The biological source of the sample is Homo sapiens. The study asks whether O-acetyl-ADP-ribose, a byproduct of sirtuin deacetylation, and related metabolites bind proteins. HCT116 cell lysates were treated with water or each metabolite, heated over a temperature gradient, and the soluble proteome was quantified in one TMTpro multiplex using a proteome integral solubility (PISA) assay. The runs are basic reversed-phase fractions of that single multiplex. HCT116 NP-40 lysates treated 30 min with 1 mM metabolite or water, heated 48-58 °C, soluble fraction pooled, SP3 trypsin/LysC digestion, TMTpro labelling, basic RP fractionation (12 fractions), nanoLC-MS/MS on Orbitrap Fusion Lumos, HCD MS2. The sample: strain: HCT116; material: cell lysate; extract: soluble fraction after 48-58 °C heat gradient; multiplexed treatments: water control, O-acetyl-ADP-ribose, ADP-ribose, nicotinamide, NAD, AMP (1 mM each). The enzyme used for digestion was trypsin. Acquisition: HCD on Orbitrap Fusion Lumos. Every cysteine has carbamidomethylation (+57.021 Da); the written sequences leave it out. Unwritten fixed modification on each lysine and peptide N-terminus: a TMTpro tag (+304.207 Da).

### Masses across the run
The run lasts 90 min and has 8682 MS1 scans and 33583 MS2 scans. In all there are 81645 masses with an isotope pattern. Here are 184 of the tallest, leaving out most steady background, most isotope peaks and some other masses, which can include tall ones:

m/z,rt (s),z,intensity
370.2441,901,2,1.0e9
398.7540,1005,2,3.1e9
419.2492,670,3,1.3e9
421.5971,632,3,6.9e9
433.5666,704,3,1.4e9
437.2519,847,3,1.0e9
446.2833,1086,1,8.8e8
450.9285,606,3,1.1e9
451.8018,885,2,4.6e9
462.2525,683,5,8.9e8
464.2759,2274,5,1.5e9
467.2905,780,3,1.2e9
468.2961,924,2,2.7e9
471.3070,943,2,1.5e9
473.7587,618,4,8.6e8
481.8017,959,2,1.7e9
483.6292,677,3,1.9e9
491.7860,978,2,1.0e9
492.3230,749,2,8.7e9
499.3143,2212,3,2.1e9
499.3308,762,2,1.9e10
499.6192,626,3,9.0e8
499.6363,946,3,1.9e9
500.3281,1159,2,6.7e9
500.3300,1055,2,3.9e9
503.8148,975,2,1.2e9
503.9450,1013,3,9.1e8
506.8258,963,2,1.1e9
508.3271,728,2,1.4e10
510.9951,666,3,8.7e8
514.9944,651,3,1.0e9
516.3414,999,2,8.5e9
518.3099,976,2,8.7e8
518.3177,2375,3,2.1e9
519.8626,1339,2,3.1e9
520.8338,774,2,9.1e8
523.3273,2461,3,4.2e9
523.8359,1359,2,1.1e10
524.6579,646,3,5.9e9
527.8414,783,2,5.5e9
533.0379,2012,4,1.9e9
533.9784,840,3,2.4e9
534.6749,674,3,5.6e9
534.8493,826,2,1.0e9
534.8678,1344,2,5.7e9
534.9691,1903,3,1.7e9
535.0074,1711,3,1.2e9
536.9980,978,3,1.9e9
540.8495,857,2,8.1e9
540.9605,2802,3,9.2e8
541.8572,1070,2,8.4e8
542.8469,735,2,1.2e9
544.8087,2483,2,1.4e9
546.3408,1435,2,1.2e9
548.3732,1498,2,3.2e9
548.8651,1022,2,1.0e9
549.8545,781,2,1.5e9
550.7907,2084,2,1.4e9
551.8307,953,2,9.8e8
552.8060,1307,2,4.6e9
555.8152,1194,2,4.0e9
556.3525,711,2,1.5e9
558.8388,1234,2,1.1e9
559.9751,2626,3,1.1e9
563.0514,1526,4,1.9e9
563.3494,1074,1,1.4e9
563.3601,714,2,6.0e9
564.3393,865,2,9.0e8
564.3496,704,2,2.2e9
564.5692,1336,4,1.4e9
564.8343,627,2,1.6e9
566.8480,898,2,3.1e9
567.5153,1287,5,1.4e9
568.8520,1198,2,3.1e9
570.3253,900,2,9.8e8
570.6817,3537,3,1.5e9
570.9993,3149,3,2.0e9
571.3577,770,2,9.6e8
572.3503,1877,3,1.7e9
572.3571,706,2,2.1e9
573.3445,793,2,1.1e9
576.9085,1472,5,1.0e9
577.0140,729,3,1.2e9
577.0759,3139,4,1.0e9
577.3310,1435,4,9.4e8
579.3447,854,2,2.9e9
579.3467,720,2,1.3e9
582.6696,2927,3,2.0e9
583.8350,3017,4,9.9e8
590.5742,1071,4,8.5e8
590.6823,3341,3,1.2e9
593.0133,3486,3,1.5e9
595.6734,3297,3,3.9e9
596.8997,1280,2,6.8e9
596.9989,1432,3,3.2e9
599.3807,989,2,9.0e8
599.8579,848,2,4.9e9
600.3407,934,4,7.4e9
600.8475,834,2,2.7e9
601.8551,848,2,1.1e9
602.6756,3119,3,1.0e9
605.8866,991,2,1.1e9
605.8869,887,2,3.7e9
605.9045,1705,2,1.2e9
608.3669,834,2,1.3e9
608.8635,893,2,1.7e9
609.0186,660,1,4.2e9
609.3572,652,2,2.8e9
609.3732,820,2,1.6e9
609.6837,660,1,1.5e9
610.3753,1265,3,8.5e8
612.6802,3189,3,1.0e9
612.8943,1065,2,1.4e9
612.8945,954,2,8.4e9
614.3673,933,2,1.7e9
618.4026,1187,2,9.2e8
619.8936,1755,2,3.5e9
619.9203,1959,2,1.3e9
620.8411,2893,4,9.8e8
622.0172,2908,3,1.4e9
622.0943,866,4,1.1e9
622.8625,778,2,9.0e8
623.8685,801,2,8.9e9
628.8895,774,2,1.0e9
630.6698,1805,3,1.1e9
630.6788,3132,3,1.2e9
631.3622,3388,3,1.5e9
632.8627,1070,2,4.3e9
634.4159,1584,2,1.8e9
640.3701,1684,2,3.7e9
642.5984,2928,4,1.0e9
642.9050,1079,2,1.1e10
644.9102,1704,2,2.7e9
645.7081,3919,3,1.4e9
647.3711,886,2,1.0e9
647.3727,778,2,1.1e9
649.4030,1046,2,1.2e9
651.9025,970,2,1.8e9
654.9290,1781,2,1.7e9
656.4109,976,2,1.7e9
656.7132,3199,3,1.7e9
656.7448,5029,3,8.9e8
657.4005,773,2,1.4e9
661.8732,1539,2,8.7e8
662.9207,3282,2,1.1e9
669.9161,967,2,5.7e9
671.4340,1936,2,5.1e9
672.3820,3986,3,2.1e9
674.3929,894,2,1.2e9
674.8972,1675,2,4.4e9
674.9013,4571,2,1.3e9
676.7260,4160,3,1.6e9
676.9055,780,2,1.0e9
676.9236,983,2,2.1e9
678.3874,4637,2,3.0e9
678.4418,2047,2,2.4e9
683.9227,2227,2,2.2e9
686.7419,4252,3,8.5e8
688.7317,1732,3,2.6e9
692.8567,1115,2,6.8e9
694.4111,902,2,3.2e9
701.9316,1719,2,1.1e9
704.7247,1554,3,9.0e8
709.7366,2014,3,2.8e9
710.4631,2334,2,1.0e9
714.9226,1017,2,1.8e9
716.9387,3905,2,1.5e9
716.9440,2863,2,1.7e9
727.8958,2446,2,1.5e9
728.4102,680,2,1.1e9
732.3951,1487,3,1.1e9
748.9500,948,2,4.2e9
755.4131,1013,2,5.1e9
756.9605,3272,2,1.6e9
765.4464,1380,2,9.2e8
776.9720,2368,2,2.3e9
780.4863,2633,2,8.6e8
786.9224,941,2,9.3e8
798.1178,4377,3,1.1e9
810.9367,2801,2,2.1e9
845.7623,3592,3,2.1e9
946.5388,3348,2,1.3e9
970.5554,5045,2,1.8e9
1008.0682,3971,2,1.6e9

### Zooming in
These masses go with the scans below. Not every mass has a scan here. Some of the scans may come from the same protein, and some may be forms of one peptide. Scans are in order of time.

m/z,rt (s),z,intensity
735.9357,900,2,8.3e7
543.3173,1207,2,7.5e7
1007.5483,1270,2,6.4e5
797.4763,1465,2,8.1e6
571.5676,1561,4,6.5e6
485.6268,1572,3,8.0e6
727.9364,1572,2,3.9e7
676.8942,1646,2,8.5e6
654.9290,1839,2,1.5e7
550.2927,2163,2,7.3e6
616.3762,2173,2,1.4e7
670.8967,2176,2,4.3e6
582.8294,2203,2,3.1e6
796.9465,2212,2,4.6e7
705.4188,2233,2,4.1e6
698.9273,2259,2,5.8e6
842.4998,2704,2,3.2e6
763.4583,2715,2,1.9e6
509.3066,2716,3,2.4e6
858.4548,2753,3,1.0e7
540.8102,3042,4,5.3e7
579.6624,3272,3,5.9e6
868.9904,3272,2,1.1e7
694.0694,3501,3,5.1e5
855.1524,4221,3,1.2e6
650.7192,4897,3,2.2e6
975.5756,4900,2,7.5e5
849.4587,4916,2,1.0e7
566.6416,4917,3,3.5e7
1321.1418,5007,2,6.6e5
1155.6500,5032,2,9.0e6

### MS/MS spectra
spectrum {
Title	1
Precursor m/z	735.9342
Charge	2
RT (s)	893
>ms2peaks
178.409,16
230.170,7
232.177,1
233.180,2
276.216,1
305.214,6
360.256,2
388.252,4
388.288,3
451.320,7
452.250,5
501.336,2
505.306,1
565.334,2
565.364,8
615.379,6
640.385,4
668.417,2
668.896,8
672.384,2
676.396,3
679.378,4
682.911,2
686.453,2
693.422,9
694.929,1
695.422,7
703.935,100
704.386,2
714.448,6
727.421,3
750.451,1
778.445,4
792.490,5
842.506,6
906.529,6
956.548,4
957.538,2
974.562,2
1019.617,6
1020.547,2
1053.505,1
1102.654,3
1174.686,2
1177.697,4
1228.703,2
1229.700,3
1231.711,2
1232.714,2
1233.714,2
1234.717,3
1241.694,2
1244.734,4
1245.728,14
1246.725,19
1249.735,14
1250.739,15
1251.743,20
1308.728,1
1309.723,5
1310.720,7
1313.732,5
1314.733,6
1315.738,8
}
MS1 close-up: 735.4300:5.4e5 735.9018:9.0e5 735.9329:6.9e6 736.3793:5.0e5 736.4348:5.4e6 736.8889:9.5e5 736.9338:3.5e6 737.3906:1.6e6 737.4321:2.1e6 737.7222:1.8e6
Matched peaks: 451.320 = y1, 565.364 = y2, 693.422 = y3, 792.490 = y4, 906.529 = y5, 1019.617 = y6, 452.250 = b1, 565.334 = b2, 679.378 = b3, 778.445 = b4, 1020.547 = b6, 676.396 = y3-NH3, 501.336 = b2-CH4SO, 615.379 = b3-CH4SO, 714.448 = b4-CH4SO, 842.506 = b5-CH4SO, 956.548 = b6-CH4SO, 750.451 = a4, 703.935 = p-CH4SO²⁺, 727.421 = p-NH3²⁺, 305.214 = tag ion
Potential peptides:
1) M[+15.9949]LNVQNK (0.99)
From: Tubulin beta-4B chain (TUBB4B, P68371) (or a close relative)

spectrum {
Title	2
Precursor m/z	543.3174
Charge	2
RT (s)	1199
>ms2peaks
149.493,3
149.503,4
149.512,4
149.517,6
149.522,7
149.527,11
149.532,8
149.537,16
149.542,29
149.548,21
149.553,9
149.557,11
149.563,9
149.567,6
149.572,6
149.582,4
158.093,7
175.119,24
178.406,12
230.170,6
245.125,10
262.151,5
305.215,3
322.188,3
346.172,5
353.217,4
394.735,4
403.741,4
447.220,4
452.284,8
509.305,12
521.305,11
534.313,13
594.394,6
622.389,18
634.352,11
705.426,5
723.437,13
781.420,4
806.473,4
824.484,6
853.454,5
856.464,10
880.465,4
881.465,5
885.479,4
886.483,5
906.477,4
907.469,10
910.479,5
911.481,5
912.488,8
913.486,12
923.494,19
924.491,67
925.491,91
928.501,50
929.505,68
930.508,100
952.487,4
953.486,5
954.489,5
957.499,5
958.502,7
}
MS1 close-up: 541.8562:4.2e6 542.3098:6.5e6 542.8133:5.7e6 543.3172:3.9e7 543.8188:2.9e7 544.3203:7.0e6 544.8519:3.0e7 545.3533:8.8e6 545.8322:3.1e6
Matched peaks: 175.119 = y1, 262.151 = y2, 634.352 = y6, 452.284 = b1, 509.305 = b2, 622.389 = b3, 723.437 = b4, 824.484 = b5, 158.093 = y1-NH3, 245.125 = y2-NH3, 346.172 = y3-NH3, 447.220 = y4-NH3, 705.426 = b4-H2O, 806.473 = b5-H2O, 594.394 = a3, 534.313 = p-H2O²⁺, 305.215 = tag ion
Potential peptides:
1) FGLTTSR (0.99)
From: DNA replication licensing factor MCM5 (MCM5, P33992)

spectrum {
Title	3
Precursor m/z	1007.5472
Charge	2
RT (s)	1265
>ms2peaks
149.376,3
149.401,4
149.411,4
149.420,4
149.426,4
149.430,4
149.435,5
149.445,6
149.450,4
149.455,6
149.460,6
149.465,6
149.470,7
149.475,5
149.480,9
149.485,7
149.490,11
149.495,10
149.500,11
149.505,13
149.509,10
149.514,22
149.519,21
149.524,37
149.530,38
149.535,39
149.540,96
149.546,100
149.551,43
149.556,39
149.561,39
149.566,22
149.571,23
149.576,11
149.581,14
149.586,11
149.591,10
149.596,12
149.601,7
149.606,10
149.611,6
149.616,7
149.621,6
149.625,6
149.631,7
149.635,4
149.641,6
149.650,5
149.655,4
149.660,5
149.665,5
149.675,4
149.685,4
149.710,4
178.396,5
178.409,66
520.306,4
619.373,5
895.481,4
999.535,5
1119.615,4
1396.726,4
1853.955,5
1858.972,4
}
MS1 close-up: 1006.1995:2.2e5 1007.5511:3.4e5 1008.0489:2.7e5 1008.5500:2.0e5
Matched peaks: no ion series assigned
Potential peptides: not identified

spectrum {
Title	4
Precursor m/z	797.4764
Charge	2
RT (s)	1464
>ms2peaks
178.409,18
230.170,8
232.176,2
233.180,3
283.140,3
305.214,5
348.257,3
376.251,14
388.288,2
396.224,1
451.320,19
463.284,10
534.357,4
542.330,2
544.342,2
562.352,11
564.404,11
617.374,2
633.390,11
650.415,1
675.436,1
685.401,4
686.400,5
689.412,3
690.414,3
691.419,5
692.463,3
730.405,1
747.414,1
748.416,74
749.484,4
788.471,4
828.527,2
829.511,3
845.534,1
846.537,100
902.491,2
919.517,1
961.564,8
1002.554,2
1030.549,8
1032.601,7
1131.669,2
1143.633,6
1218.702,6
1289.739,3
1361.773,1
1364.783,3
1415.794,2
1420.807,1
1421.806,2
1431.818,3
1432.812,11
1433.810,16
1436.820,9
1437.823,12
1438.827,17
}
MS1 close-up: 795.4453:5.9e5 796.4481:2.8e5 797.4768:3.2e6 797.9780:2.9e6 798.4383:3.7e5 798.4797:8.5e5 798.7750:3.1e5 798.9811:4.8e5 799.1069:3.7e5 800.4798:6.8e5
Matched peaks: 451.320 = y1, 564.404 = y2, 692.463 = y3, 749.484 = y4, 846.537 = y5, 961.564 = y6, 1032.601 = y7, 1131.669 = y8, 1218.702 = y9, 376.251 = b1, 463.284 = b2, 562.352 = b3, 633.390 = b4, 748.416 = b5, 902.491 = b7, 1030.549 = b8, 1143.633 = b9, 675.436 = y3-NH3, 829.511 = y5-NH3, 544.342 = b3-H2O, 730.405 = b5-H2O, 348.257 = a1, 534.357 = a3, 1002.554 = a8, 788.471 = p-H2O²⁺, 283.140 = internal-PGQ, 396.224 = internal-PGQL, 305.214 = tag ion
Potential peptides:
1) ASVADPGQLK (0.99)
From: Synaptotagmin-like protein 1 (SYTL1, Q8IYJ3)

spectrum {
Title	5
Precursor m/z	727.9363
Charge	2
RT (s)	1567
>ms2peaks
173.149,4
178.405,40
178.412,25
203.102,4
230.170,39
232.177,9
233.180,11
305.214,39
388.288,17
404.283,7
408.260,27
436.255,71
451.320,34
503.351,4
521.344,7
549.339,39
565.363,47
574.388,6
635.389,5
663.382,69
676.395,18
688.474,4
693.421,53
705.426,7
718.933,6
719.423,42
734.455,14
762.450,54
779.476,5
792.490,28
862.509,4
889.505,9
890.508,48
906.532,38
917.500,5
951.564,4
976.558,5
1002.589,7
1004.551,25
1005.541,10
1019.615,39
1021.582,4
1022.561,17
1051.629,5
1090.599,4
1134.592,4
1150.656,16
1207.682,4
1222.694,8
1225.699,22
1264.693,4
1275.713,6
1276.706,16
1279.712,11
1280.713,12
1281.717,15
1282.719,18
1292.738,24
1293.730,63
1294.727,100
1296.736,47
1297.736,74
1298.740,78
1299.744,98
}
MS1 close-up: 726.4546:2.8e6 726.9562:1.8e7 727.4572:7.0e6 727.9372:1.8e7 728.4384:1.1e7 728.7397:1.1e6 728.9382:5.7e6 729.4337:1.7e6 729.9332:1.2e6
Relative to scan 1, the neutral mass is about 16.00 Da lighter. The peaks in common include that scan's y1, y2, y3, y4, y5 and y6. Moved by the same mass: that scan's b1 to 436.255, b2 to 549.339, b3 to 663.382, b4 to 762.450, b6 to 1004.551.
Matched peaks: 451.320 = y1, 565.363 = y2, 693.421 = y3, 792.490 = y4, 906.532 = y5, 1019.615 = y6, 436.255 = b1, 549.339 = b2, 663.382 = b3, 762.450 = b4, 890.508 = b5, 1004.551 = b6, 676.395 = y3-NH3, 889.505 = y5-NH3, 1002.589 = y6-NH3, 408.260 = a1, 521.344 = a2, 635.389 = a3, 734.455 = a4, 862.509 = a5, 976.558 = a6, 718.933 = p-H2O²⁺, 719.423 = p-NH3²⁺, 305.214 = tag ion
Potential peptides:
1) MLNVQNK (0.99)
From: Tubulin beta-4B chain (TUBB4B, P68371) (or a close relative)

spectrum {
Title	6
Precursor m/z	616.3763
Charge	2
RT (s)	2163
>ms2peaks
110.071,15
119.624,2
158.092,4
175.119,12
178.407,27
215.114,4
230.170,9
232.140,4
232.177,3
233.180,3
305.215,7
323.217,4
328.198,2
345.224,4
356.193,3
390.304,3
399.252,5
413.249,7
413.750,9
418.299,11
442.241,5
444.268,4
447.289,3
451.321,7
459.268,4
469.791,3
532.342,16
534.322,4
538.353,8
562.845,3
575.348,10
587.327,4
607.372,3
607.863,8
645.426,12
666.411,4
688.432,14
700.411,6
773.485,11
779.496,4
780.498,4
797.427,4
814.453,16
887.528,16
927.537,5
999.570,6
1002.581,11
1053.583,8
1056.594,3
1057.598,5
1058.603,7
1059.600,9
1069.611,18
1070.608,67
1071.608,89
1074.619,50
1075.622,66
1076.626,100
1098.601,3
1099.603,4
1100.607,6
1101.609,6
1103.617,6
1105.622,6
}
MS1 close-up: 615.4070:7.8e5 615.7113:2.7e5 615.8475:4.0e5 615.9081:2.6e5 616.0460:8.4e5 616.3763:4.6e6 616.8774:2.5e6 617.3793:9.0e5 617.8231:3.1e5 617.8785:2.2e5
Matched peaks: 175.119 = y1, 232.140 = y2, 345.224 = y3, 459.268 = y4, 587.327 = y5, 700.411 = y6, 814.453 = y7, 418.299 = b1, 532.342 = b2, 645.426 = b3, 773.485 = b4, 887.528 = b5, 158.092 = y1-NH3, 215.114 = y2-NH3, 328.198 = y3-NH3, 442.241 = y4-NH3, 797.427 = y7-NH3, 390.304 = a1, 607.372 = p-H2O²⁺, 607.863 = p-NH3²⁺, 305.215 = tag ion
Potential peptides:
1) LNLQNIGR (0.99)
From: Ankyrin repeat and LEM domain-containing protein 2 (ANKLE2, Q86XL3)

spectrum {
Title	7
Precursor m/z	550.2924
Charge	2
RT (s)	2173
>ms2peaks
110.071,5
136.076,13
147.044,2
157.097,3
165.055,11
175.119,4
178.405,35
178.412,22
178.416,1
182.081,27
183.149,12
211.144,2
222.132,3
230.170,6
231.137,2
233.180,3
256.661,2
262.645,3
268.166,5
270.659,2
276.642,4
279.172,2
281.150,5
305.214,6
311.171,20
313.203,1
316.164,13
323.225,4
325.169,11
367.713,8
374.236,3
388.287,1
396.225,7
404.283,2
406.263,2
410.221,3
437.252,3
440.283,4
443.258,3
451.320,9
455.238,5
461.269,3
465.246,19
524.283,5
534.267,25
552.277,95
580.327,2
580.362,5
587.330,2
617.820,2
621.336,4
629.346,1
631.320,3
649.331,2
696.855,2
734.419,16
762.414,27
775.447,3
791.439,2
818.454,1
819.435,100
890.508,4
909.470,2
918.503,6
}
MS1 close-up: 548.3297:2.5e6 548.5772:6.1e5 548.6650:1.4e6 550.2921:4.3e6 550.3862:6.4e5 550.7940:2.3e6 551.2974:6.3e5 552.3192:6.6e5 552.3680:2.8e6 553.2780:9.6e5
Matched peaks: 182.081 = y1, 281.150 = y2, 465.246 = b1, 552.277 = b2, 649.331 = b3, 762.414 = b4, 819.435 = b5, 918.503 = b6, 534.267 = b2-H2O, 631.320 = b3-H2O, 437.252 = a1, 524.283 = a2, 621.336 = a3, 734.419 = a4, 791.439 = a5, 890.508 = a6, 157.097 = internal-GV, 183.149 = internal-PI-CO, 211.144 = internal-PI, 268.166 = internal-PIG, 136.076 = Y immonium, 305.214 = tag ion
Potential peptides:
1) CSPIGVY (0.99)
From: DNA replication licensing factor MCM5 (MCM5, P33992)

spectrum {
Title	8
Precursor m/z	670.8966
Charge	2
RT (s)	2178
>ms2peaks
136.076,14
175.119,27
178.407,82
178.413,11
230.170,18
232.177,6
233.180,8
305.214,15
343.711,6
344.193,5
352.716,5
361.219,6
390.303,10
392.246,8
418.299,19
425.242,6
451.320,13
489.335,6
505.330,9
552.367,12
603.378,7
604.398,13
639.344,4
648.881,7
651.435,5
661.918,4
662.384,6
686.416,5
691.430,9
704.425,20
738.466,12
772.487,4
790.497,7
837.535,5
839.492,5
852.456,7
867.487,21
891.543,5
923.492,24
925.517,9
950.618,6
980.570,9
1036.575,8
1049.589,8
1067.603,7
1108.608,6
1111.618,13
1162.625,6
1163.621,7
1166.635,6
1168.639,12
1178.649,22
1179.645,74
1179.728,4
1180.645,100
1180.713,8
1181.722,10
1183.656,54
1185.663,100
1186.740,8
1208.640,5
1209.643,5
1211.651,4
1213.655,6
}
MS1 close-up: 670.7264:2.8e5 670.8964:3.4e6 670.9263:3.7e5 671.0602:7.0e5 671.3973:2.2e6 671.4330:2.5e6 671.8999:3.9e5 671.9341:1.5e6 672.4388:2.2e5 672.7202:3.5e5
Matched peaks: 175.119 = y1, 361.219 = y3, 852.456 = y7, 923.492 = y8, 418.299 = b1, 489.335 = b2, 603.378 = b3, 704.425 = b4, 867.487 = b5, 980.570 = b6, 1067.603 = b7, 344.193 = y3-NH3, 686.416 = b4-H2O, 1049.589 = b7-H2O, 390.303 = a1, 839.492 = a5, 662.384 = p-NH3²⁺, 136.076 = Y immonium, 305.214 = tag ion
Potential peptides:
1) LANTYISVR (0.99)
From: Gamma-adducin (ADD3, Q9UEY8)

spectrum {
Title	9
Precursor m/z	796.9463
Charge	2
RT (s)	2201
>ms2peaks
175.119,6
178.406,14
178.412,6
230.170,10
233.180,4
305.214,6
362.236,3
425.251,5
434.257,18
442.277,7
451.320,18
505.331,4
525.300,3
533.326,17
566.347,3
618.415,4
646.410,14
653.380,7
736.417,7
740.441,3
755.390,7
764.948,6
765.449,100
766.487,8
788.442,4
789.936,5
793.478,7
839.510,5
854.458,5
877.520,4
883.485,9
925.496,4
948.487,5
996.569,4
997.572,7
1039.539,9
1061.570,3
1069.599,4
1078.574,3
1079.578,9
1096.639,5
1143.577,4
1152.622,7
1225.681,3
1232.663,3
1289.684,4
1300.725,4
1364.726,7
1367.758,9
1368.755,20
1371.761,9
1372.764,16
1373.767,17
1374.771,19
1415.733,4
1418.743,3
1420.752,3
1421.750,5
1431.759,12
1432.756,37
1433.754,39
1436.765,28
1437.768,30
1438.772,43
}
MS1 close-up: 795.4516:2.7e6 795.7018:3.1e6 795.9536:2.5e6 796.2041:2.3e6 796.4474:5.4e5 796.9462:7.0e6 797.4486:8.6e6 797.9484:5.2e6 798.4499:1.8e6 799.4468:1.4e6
Matched peaks: 451.320 = y1, 566.347 = y2, 653.380 = y3, 434.257 = b1, 533.326 = b2, 646.410 = b3, 793.478 = b4, 736.417 = y4-CH4SO, 883.485 = y5-CH4SO, 996.569 = y6-CH4SO, 1078.574 = b7-CH4SO, 505.331 = a2, 618.415 = a3, 764.948 = p-CH4SO²⁺, 305.214 = tag ion
Potential peptides:
1) EVIFM[+15.9949]SDK (0.90)
From: Deoxycytidylate deaminase (DCTD, P32321)

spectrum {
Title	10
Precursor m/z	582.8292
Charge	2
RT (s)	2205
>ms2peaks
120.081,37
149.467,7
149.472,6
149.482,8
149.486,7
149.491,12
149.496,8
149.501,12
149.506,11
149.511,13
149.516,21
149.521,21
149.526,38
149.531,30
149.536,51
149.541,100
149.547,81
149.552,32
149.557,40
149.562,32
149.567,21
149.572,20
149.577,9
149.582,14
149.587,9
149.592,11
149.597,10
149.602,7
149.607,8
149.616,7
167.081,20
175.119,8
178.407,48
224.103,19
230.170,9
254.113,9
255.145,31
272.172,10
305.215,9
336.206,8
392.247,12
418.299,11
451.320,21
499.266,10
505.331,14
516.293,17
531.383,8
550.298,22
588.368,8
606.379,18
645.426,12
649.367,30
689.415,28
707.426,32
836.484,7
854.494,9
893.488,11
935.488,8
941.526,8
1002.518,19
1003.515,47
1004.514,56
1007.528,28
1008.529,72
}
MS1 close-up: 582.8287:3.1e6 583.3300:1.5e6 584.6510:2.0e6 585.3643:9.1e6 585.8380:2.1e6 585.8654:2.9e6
Matched peaks: 175.119 = y1, 272.172 = y2, 516.293 = y4, 550.298 = b2, 649.367 = b3, 893.488 = b5, 255.145 = y2-NH3, 499.266 = y4-NH3, 120.081 = F immonium, 305.215 = tag ion
Potential peptides:
1) NMVPFPR (0.45)
2) anything else (0.55)
From: Tubulin beta-4B chain (TUBB4B, P68371) (or a close relative), if the peptide is right

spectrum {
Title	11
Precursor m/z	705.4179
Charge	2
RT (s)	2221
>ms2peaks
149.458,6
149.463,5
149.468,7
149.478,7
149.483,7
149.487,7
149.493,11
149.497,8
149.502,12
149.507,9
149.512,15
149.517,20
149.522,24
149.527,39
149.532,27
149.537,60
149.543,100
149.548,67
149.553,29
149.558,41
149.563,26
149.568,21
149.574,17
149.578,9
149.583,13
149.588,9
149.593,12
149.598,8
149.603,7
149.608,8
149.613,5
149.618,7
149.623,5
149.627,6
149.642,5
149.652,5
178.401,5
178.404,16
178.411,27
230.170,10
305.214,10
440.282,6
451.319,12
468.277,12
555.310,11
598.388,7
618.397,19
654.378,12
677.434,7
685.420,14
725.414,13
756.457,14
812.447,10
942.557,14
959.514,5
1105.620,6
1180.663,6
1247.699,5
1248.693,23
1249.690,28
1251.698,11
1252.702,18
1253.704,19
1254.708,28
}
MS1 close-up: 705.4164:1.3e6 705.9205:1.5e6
Matched peaks: 451.319 = y1, 598.388 = y2, 685.420 = y3, 756.457 = y4, 942.557 = y6, 468.277 = b1, 555.310 = b2, 654.378 = b3, 725.414 = b4, 812.447 = b5, 959.514 = b6, 440.282 = a1, 305.214 = tag ion
Potential peptides:
1) YSVASFK (0.90)
From: Myogenesis-regulating glycosidase (MYORG, Q6NSJ0)

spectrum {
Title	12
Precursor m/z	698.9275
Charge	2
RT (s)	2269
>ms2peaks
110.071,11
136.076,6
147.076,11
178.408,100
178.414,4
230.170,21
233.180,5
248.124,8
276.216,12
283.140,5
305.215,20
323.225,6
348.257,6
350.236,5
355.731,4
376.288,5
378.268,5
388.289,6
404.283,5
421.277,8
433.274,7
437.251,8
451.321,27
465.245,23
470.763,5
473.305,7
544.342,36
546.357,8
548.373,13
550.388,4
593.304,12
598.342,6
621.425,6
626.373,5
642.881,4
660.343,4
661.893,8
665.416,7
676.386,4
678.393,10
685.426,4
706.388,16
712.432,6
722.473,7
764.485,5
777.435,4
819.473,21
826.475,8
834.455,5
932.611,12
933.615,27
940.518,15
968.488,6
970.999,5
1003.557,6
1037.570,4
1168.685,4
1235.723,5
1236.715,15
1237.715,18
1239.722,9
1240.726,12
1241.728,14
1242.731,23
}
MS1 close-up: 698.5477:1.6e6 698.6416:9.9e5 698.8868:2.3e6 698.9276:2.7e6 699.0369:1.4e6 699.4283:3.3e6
Matched peaks: 451.321 = y1, 621.425 = y3, 722.473 = y4, 932.611 = y6, 465.245 = b1, 437.251 = a1, 305.215 = tag ion
Potential peptides:
1) CPLTGLK (0.50)
2) anything else (0.50)
From: Trafficking protein particle complex subunit 8 (TRAPPC8, Q9Y2L5), if the peptide is right

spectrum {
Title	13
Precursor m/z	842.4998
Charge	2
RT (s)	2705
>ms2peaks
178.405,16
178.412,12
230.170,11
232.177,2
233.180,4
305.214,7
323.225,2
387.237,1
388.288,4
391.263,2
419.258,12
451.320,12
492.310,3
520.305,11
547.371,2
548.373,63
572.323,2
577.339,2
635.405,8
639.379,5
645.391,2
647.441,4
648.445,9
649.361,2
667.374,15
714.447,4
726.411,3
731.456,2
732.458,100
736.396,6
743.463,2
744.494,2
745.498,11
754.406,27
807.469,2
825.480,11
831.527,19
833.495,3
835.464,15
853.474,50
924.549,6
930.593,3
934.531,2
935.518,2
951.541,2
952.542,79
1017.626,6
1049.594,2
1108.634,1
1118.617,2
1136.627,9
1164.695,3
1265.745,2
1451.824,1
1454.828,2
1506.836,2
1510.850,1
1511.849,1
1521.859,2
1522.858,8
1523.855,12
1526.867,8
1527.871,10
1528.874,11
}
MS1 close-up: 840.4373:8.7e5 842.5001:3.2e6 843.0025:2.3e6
Matched peaks: 451.320 = y1, 548.373 = y2, 635.405 = y3, 732.458 = y4, 831.527 = y5, 930.593 = y6, 1017.626 = y7, 1164.695 = y8, 1265.745 = y9, 419.258 = b1, 520.305 = b2, 667.374 = b3, 754.406 = b4, 853.474 = b5, 952.542 = b6, 1049.594 = b7, 1136.627 = b8, 714.447 = y4-H2O, 649.361 = b3-H2O, 736.396 = b4-H2O, 835.464 = b5-H2O, 934.531 = b6-H2O, 935.518 = b6-NH3, 1118.617 = b8-H2O, 391.263 = a1, 492.310 = a2, 639.379 = a3, 726.411 = a4, 825.480 = a5, 924.549 = a6, 1108.634 = a8, 833.495 = p-H2O²⁺, 305.214 = tag ion
Potential peptides:
1) NTFSVVPSPK (0.99)
From: Tubulin beta-4B chain (TUBB4B, P68371) (or a close relative)

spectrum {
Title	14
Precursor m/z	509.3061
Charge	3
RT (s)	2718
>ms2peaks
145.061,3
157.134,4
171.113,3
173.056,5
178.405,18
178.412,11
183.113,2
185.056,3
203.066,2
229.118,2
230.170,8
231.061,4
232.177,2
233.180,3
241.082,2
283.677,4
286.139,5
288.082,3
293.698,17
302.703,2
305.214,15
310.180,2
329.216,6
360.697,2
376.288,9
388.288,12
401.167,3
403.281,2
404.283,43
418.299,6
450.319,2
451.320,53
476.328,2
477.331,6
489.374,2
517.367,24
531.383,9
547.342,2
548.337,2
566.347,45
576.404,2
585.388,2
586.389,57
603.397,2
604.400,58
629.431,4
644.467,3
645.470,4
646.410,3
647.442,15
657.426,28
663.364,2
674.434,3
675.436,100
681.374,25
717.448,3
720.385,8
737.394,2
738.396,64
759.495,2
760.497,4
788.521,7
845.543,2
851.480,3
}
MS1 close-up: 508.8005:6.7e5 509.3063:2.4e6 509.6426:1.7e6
Matched peaks: 451.320 = y1, 566.347 = y2, 283.677 = y2²⁺, 681.374 = y3, 738.396 = y4, 851.480 = y5, 404.283 = b1, 517.367 = b2, 604.400 = b3, 675.436 = b4, 788.521 = b5, 845.543 = b6, 548.337 = y2-H2O, 663.364 = y3-H2O, 720.385 = y4-H2O, 360.697 = y4-H2O²⁺, 586.389 = b3-H2O, 657.426 = b4-H2O, 376.288 = a1, 489.374 = a2, 576.404 = a3, 647.442 = a4, 145.061 = internal-GD-CO, 171.113 = internal-LG, 173.056 = internal-GD, 203.066 = internal-DD-CO, 231.061 = internal-DD, 286.139 = internal-LGD, 288.082 = internal-GDD, 401.167 = internal-LGDD, 305.214 = tag ion
Potential peptides:
1) VISALGDDK (0.99)
From: Chromosome-associated kinesin KIF4A (KIF4A, O95239) (or a close relative)

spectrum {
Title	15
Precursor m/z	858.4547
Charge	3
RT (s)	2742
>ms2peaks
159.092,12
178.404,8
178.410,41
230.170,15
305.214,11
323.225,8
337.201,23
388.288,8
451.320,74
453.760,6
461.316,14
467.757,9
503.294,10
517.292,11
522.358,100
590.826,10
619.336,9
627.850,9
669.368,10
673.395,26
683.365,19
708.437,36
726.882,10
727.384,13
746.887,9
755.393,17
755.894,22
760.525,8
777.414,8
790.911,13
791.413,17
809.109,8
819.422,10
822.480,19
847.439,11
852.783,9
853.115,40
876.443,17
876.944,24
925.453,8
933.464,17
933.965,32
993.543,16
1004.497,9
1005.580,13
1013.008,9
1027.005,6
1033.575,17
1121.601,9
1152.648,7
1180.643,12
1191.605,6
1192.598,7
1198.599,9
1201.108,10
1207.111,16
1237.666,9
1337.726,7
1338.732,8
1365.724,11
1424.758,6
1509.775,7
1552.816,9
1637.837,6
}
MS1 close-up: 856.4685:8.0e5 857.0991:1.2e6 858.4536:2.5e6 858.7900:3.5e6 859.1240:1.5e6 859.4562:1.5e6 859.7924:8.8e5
Matched peaks: 451.320 = y1, 522.358 = y2, 708.437 = y3, 822.480 = y4, 993.543 = y6, 1121.601 = y8, 461.316 = b1, 673.395 = b3, 337.201 = b3²⁺, 467.757 = b5²⁺, 1033.575 = b6, 517.292 = b6²⁺, 1180.643 = b7, 590.826 = b7²⁺, 1237.666 = b8, 619.336 = b8²⁺, 1365.724 = b9, 683.365 = b9²⁺, 726.882 = b10²⁺, 1509.775 = b11, 755.393 = b11²⁺, 790.911 = b12²⁺, 1637.837 = b13, 819.422 = b13²⁺, 876.443 = b14²⁺, 933.464 = b15²⁺, 1191.605 = y9-NH3, 1005.580 = a6, 1152.648 = a7, 1337.726 = a9, 852.783 = p-NH3³⁺, 159.092 = W immonium, 305.214 = tag ion, 727.384 = b10²⁺+i, 755.894 = b11²⁺+i, 791.413 = b12²⁺+i, 876.944 = b14²⁺+i, 933.965 = b15²⁺+i, 1338.732 = a9+i
Potential peptides:
1) RPDNFVFGQSGAGNNWAK (0.99)
From: Tubulin beta-4B chain (TUBB4B, P68371) (or a close relative)

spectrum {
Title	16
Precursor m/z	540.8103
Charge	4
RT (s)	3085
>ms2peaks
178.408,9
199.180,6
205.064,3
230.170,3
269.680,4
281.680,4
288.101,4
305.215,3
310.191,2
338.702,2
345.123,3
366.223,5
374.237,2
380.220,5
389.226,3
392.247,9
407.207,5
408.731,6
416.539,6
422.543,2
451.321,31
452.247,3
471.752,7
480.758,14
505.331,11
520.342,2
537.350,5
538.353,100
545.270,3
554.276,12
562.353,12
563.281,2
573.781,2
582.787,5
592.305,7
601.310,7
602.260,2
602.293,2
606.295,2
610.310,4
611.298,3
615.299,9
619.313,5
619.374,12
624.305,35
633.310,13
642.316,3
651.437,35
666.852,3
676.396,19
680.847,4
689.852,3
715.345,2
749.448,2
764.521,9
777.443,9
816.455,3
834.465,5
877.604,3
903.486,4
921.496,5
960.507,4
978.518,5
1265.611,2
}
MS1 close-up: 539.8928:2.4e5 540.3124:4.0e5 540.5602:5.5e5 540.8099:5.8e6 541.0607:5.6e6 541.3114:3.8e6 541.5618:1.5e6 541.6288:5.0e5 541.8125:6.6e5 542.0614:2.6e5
Matched peaks: 451.321 = y1, 538.353 = y2, 269.680 = y2²⁺, 651.437 = y3, 764.521 = y4, 877.604 = y5, 392.247 = b1, 505.331 = b2, 562.353 = b3, 619.374 = b4, 676.396 = b5, 777.443 = b6, 834.465 = b7, 921.496 = b8, 978.518 = b9, 520.342 = y2-H2O, 816.455 = b7-H2O, 903.486 = b8-H2O, 960.507 = b9-H2O, 1265.611 = b12-H2O, 749.448 = a6, 205.064 = internal-GM[+15.9949], 305.215 = tag ion
Potential peptides:
1) SLGGGTGSGM[+15.9949]GTLLISK (0.70)
2) SLGGGTGSGM[+15.9949]GTLLLSK (0.25)
From: Tubulin beta-4B chain (TUBB4B, P68371) (or a close relative)

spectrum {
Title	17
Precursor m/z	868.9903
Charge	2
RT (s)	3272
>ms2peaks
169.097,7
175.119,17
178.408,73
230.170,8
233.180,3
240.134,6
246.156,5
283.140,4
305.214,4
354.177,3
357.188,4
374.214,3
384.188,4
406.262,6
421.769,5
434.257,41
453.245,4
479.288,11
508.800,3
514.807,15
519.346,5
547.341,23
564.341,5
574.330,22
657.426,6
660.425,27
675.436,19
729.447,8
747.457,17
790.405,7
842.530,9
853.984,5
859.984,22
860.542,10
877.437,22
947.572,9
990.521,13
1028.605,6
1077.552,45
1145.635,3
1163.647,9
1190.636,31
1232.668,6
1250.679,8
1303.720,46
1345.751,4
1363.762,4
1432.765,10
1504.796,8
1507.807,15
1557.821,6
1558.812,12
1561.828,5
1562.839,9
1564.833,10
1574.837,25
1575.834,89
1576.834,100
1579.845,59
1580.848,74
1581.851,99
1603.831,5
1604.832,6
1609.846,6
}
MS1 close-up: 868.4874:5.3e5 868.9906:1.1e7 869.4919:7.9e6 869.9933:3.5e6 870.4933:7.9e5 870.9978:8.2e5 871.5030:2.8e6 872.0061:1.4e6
Matched peaks: 175.119 = y1, 246.156 = y2, 374.214 = y3, 574.330 = y5, 790.405 = y7, 877.437 = y8, 990.521 = y9, 1077.552 = y10, 1190.636 = y11, 1303.720 = y12, 434.257 = b1, 547.341 = b2, 660.425 = b3, 747.457 = b4, 860.542 = b5, 947.572 = b6, 1163.647 = b8, 1250.679 = b9, 1363.762 = b10, 357.188 = y3-NH3, 729.447 = b4-H2O, 842.530 = b5-H2O, 1145.635 = b8-H2O, 1232.668 = b9-H2O, 1345.751 = b10-H2O, 406.262 = a1, 519.346 = a2, 859.984 = p-H2O²⁺, 305.214 = tag ion
Potential peptides:
1) ELLSISSESLQAR (0.99)
From: Suppressor of IKBKE 1 (SIKE1, Q9BRV8)

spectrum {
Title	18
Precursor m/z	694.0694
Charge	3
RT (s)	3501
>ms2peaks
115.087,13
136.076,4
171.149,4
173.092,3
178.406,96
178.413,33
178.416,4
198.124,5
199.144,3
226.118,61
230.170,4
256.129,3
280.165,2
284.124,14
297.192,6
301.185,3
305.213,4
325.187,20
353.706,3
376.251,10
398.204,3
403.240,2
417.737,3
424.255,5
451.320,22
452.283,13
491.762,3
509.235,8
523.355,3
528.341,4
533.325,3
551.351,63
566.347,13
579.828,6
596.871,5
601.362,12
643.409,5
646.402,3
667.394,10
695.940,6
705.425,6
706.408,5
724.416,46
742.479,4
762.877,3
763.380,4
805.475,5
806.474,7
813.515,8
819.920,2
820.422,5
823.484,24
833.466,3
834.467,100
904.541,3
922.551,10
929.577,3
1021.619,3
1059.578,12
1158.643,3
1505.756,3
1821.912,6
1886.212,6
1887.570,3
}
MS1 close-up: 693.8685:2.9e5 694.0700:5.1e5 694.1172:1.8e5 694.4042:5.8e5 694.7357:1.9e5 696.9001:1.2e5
Matched peaks: 451.320 = y1, 566.347 = y2, 667.394 = y3, 724.416 = y4, 823.484 = y5, 922.551 = y6, 1021.619 = y7, 452.283 = b1, 551.351 = b2, 705.425 = b4, 834.467 = b5, 1059.578 = b7, 1158.643 = b8, 706.408 = y4-H2O, 353.706 = y4-H2O²⁺, 805.475 = y5-H2O, 403.240 = y5-H2O²⁺, 904.541 = y6-H2O, 523.355 = a2, 806.474 = a5, 171.149 = internal-VV-CO, 198.124 = internal-PQ-CO, 199.144 = internal-VV, 226.118 = internal-PQ, 284.124 = internal-PGE, 325.187 = internal-PQV, 424.255 = internal-PQVV, 509.235 = internal-PGEPQ, 305.213 = tag ion
Potential peptides:
1) FVPGEPQVVVGTDK (0.99)
From: Chromosome-associated kinesin KIF4A (KIF4A, O95239)

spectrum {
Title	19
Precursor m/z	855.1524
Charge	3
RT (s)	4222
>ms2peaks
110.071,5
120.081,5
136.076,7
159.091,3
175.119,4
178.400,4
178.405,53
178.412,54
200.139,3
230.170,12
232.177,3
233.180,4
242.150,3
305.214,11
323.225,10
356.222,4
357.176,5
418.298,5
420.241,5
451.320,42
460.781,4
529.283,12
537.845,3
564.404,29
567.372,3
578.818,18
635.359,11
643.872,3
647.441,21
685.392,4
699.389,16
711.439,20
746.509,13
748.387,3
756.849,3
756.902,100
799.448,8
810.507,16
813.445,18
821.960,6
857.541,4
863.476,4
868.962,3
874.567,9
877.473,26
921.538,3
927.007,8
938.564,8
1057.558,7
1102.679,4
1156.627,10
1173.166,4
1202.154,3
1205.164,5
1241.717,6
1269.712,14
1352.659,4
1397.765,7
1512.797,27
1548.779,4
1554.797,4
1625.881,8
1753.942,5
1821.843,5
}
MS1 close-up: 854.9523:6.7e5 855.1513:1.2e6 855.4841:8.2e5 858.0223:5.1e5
Matched peaks: 451.320 = y1, 564.404 = y2, 711.439 = y3, 356.222 = y3²⁺, 810.507 = y4, 938.564 = y5, 1057.558 = b7, 529.283 = b7²⁺, 1156.627 = b8, 578.818 = b8²⁺, 1269.712 = b9, 635.359 = b9²⁺, 1397.765 = b10, 699.389 = b10²⁺, 1512.797 = b11, 756.902 = b11²⁺, 1625.881 = b12, 813.445 = b12²⁺, 1753.942 = b13, 877.473 = b13²⁺, 927.007 = b14²⁺, 647.441 = y3-CH4SO, 746.509 = y4-CH4SO, 874.567 = y5-CH4SO, 921.538 = y5-NH3, 1102.679 = y7-CH4SO, 748.387 = b11-NH3²⁺, 868.962 = b13-NH3²⁺, 1241.717 = a9, 242.150 = internal-LQ, 357.176 = internal-LQD, 305.214 = tag ion
Potential peptides:
1) PRPSGEEVLQDIQVM[+15.9949]LK (0.99)
From: DNA replication licensing factor MCM5 (MCM5, P33992)

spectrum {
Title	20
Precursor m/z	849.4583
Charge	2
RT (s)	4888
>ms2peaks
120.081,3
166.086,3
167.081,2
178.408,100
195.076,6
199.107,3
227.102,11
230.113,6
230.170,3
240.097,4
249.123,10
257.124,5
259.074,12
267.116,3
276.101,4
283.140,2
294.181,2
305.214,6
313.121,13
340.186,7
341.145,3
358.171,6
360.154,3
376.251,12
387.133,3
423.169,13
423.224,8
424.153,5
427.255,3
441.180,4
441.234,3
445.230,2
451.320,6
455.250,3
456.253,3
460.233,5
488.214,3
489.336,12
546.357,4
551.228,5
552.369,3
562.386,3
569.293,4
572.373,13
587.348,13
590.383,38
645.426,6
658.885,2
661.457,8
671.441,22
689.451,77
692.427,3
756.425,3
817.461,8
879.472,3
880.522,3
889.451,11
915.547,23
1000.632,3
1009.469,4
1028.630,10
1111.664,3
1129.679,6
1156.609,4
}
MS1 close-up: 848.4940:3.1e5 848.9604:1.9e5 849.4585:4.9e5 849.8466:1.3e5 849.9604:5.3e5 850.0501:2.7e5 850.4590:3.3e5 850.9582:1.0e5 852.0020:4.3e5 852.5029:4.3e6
Matched peaks: 166.086 = y1, 313.121 = y2, 441.180 = y3, 1009.469 = y8, 376.251 = b1, 489.336 = b2, 590.383 = b3, 689.451 = b4, 915.547 = b6, 1028.630 = b7, 1129.679 = b8, 249.123 = y2-CH4SO, 423.169 = y3-H2O, 424.153 = y3-NH3, 551.228 = y4-H2O, 572.373 = b3-H2O, 671.441 = b4-H2O, 1111.664 = b8-H2O, 562.386 = a3, 661.457 = a4, 1000.632 = a7, 817.461 = p-CH4SO²⁺, 199.107 = internal-PE-CO, 227.102 = internal-PE, 230.113 = internal-TQ, 257.124 = internal-QQ, 276.101 = internal-QM[+15.9949], 340.186 = internal-PEL, 358.171 = internal-TQQ, 441.234 = internal-PELT, 569.293 = internal-PELTQ, 120.081 = F immonium, 305.214 = tag ion
Potential peptides:
1) ALTVPELTQQM[+15.9949]F (0.99)
From: Tubulin beta-4B chain (TUBB4B, P68371) (or a close relative)

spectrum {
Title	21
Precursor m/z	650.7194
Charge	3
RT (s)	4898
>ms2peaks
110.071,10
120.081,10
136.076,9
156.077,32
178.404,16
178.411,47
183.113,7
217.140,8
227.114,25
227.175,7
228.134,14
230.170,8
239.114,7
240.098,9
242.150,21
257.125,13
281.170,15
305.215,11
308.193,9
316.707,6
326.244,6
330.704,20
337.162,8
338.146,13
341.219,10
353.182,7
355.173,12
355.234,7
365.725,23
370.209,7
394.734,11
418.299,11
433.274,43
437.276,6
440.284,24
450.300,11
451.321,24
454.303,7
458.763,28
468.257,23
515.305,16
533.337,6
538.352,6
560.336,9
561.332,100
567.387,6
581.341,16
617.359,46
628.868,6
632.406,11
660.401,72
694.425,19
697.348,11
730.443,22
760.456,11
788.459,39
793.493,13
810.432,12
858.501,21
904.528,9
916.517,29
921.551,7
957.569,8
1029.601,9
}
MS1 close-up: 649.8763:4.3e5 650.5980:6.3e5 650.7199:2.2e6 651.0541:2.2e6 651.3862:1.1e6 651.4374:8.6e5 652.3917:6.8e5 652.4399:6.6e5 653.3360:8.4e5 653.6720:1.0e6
Matched peaks: 156.077 = y1, 227.114 = y2, 355.173 = y3, 468.257 = y4, 581.341 = y5, 694.425 = y6, 793.493 = y7, 921.551 = y8, 433.274 = b1, 561.332 = b2, 660.401 = b3, 788.459 = b4, 916.517 = b5, 1029.601 = b6, 337.162 = y3-H2O, 338.146 = y3-NH3, 904.528 = y8-NH3, 533.337 = a2, 632.406 = a3, 227.175 = internal-LL, 228.134 = internal-QV, 242.150 = internal-QL, 257.125 = internal-QQ, 326.244 = internal-VLL, 341.219 = internal-LQV, 355.234 = internal-LLQ, 370.209 = internal-QQL, 454.303 = internal-LQVL, 110.071 = H immonium, 305.215 = tag ion
Potential peptides:
1) QQVQQLQVLLLQAH (0.99)
From: Chromosome-associated kinesin KIF4A (KIF4A, O95239) (or a close relative)

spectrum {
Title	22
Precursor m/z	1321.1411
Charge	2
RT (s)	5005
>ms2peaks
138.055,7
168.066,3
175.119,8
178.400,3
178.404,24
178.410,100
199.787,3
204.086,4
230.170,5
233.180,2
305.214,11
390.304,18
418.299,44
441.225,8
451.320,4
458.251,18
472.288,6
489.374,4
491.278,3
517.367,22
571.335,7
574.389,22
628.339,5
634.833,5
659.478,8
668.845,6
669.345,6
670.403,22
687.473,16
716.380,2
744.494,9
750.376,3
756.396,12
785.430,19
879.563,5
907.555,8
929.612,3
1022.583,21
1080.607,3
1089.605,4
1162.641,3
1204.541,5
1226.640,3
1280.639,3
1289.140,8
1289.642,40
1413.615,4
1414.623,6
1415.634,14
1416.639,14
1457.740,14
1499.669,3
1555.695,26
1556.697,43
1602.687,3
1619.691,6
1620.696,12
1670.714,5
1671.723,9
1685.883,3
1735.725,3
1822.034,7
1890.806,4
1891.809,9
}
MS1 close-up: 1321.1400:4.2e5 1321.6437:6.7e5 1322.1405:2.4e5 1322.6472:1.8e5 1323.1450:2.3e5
Matched peaks: 175.119 = y1, 458.251 = y3, 571.335 = y4, 670.403 = y5, 785.430 = y6, 1204.541 = y10, 1415.634 = y12, 1619.691 = y14, 418.299 = b1, 517.367 = b2, 574.389 = b3, 687.473 = b4, 744.494 = b5, 907.555 = b6, 1022.583 = b7, 1226.640 = b9, 441.225 = y3-NH3, 1555.695 = y14-CH4SO, 1670.714 = y15-CH4SO, 1890.806 = y17-CH4SO, 1162.641 = b9-CH4SO, 390.304 = a1, 489.374 = a2, 659.478 = a4, 879.563 = a6, 1289.140 = p-CH4SO²⁺, 305.214 = tag ion, 1416.639 = y12+i, 1556.697 = y14-CH4SO+i, 1620.696 = y14+i, 1671.723 = y15-CH4SO+i, 1891.809 = y17-CH4SO+i
Potential peptides:
1) IVGIGYN[+0.9840]GM[+15.9949]PNGCSDDVLPWR (0.90)
From: Deoxycytidylate deaminase (DCTD, P32321)

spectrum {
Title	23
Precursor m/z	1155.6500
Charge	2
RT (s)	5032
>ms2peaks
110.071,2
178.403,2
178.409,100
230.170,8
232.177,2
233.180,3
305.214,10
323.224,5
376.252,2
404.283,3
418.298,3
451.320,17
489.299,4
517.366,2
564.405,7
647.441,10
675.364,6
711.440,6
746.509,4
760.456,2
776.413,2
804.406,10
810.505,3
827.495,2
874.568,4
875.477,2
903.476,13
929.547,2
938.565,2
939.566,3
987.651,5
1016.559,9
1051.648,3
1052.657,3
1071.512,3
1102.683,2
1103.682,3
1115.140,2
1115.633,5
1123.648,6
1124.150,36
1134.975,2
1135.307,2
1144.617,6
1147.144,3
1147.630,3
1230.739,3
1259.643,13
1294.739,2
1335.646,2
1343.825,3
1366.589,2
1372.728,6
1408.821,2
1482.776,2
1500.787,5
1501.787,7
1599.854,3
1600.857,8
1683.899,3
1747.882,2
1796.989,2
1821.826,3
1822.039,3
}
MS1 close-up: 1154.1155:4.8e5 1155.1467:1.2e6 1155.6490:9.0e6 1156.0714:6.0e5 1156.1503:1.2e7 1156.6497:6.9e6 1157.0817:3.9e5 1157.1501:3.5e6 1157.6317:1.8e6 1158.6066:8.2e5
Compared with scan 19, this peptide measures about 253.15 Da lighter. Recurring here: that scan's y1, y2, y3, y4 and y5. Moved by the same mass: scan 19's b7 to 804.406 (b5 here), b8 to 903.476 (b6 here), b9 to 1016.559 (b7 here), b10 to 1144.617 (b8 here), b11 to 1259.643 (b9 here).
Matched peaks: 451.320 = y1, 564.405 = y2, 711.440 = y3, 810.505 = y4, 938.565 = y5, 1051.648 = y6, 1294.739 = y8, 489.299 = b2, 675.364 = b4, 804.406 = b5, 903.476 = b6, 1016.559 = b7, 1144.617 = b8, 1259.643 = b9, 1372.728 = b10, 1500.787 = b11, 1599.854 = b12, 647.441 = y3-CH4SO, 746.509 = y4-CH4SO, 874.568 = y5-CH4SO, 987.651 = y6-CH4SO, 1102.683 = y7-CH4SO, 1230.739 = y8-CH4SO, 1343.825 = y9-CH4SO, 1482.776 = b11-H2O, 776.413 = a5, 875.477 = a6, 1123.648 = p-CH4SO²⁺, 1147.144 = p-NH3²⁺, 305.214 = tag ion, 1052.657 = y6+i, 1103.682 = y7-CH4SO+i, 1501.787 = b11+i
Potential peptides:
1) PSGEEVLQDIQVM[+15.9949]LK (0.99)
From: DNA replication licensing factor MCM5 (MCM5, P33992)

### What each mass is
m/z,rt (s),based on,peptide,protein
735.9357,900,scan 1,M[+15.9949]LNVQNK,TUBB4B (or a close relative)
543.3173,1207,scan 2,FGLTTSR,MCM5
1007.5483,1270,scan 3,unassigned,-
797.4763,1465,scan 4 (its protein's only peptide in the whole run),ASVADPGQLK,SYTL1 (rests on one peptide)
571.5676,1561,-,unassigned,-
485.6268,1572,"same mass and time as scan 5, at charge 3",MLNVQNK,TUBB4B (or a close relative)
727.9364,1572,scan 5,MLNVQNK,TUBB4B (or a close relative)
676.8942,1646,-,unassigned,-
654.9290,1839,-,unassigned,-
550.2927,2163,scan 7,CSPIGVY,MCM5
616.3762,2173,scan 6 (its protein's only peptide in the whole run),LNLQNIGR,ANKLE2 (rests on one peptide)
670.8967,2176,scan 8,LANTYISVR,ADD3
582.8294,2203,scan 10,NMVPFPR (only a guess),"TUBB4B (or a close relative), if the peptide is right"
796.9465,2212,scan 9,EVIFM[+15.9949]SDK,DCTD
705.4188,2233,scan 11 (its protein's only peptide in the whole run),YSVASFK,MYORG (rests on one peptide)
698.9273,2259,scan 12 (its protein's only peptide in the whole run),CPLTGLK (only a guess),"TRAPPC8, if the peptide is right (rests on one peptide)"
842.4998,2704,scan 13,NTFSVVPSPK,TUBB4B (or a close relative)
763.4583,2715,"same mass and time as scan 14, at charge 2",VISALGDDK,KIF4A (or a close relative)
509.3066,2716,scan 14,VISALGDDK,KIF4A (or a close relative)
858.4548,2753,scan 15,RPDNFVFGQSGAGNNWAK,TUBB4B (or a close relative)
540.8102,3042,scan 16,SLGGGTGSGM[+15.9949]GTLLISK (I or L uncertain),TUBB4B (or a close relative)
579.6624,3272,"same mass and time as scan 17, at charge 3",ELLSISSESLQAR,SIKE1
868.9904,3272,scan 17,ELLSISSESLQAR,SIKE1
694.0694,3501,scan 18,FVPGEPQVVVGTDK,KIF4A
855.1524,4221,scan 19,PRPSGEEVLQDIQVM[+15.9949]LK,MCM5
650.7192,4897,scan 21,QQVQQLQVLLLQAH,KIF4A (or a close relative)
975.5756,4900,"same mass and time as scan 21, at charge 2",QQVQQLQVLLLQAH,KIF4A (or a close relative)
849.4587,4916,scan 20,ALTVPELTQQM[+15.9949]F,TUBB4B (or a close relative)
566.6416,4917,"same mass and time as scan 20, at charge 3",ALTVPELTQQM[+15.9949]F,TUBB4B (or a close relative)
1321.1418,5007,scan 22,IVGIGYN[+0.9840]GM[+15.9949]PNGCSDDVLPWR,DCTD
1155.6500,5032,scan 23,PSGEEVLQDIQVM[+15.9949]LK,MCM5

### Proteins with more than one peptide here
- Scans 1, 5, 13, 15, 16 and 20: 5 peptides of Tubulin beta-4B chain (TUBB4B, P68371). These scans cover residues 86-103, 138-154, 165-174, 283-294 and 330-336 of its 445 residues. Each could also come from a close relative. Scan 10 may belong here too.
- Scans 2, 7, 19 and 23: 4 peptides of DNA replication licensing factor MCM5 (MCM5, P33992). These scans cover residues 113-129, 274-280 and 397-403 of its 734 residues.
- Scans 9 and 22: 2 peptides of Deoxycytidylate deaminase (DCTD, P32321). These scans cover residues 48-68 and 124-131 of its 178 residues.
- Scans 14, 18 and 21: 3 peptides of Chromosome-associated kinesin KIF4A (KIF4A, O95239). These scans cover residues 34-47, 273-281 and 356-369 of its 1232 residues. 2 of the peptides could also come from a close relative.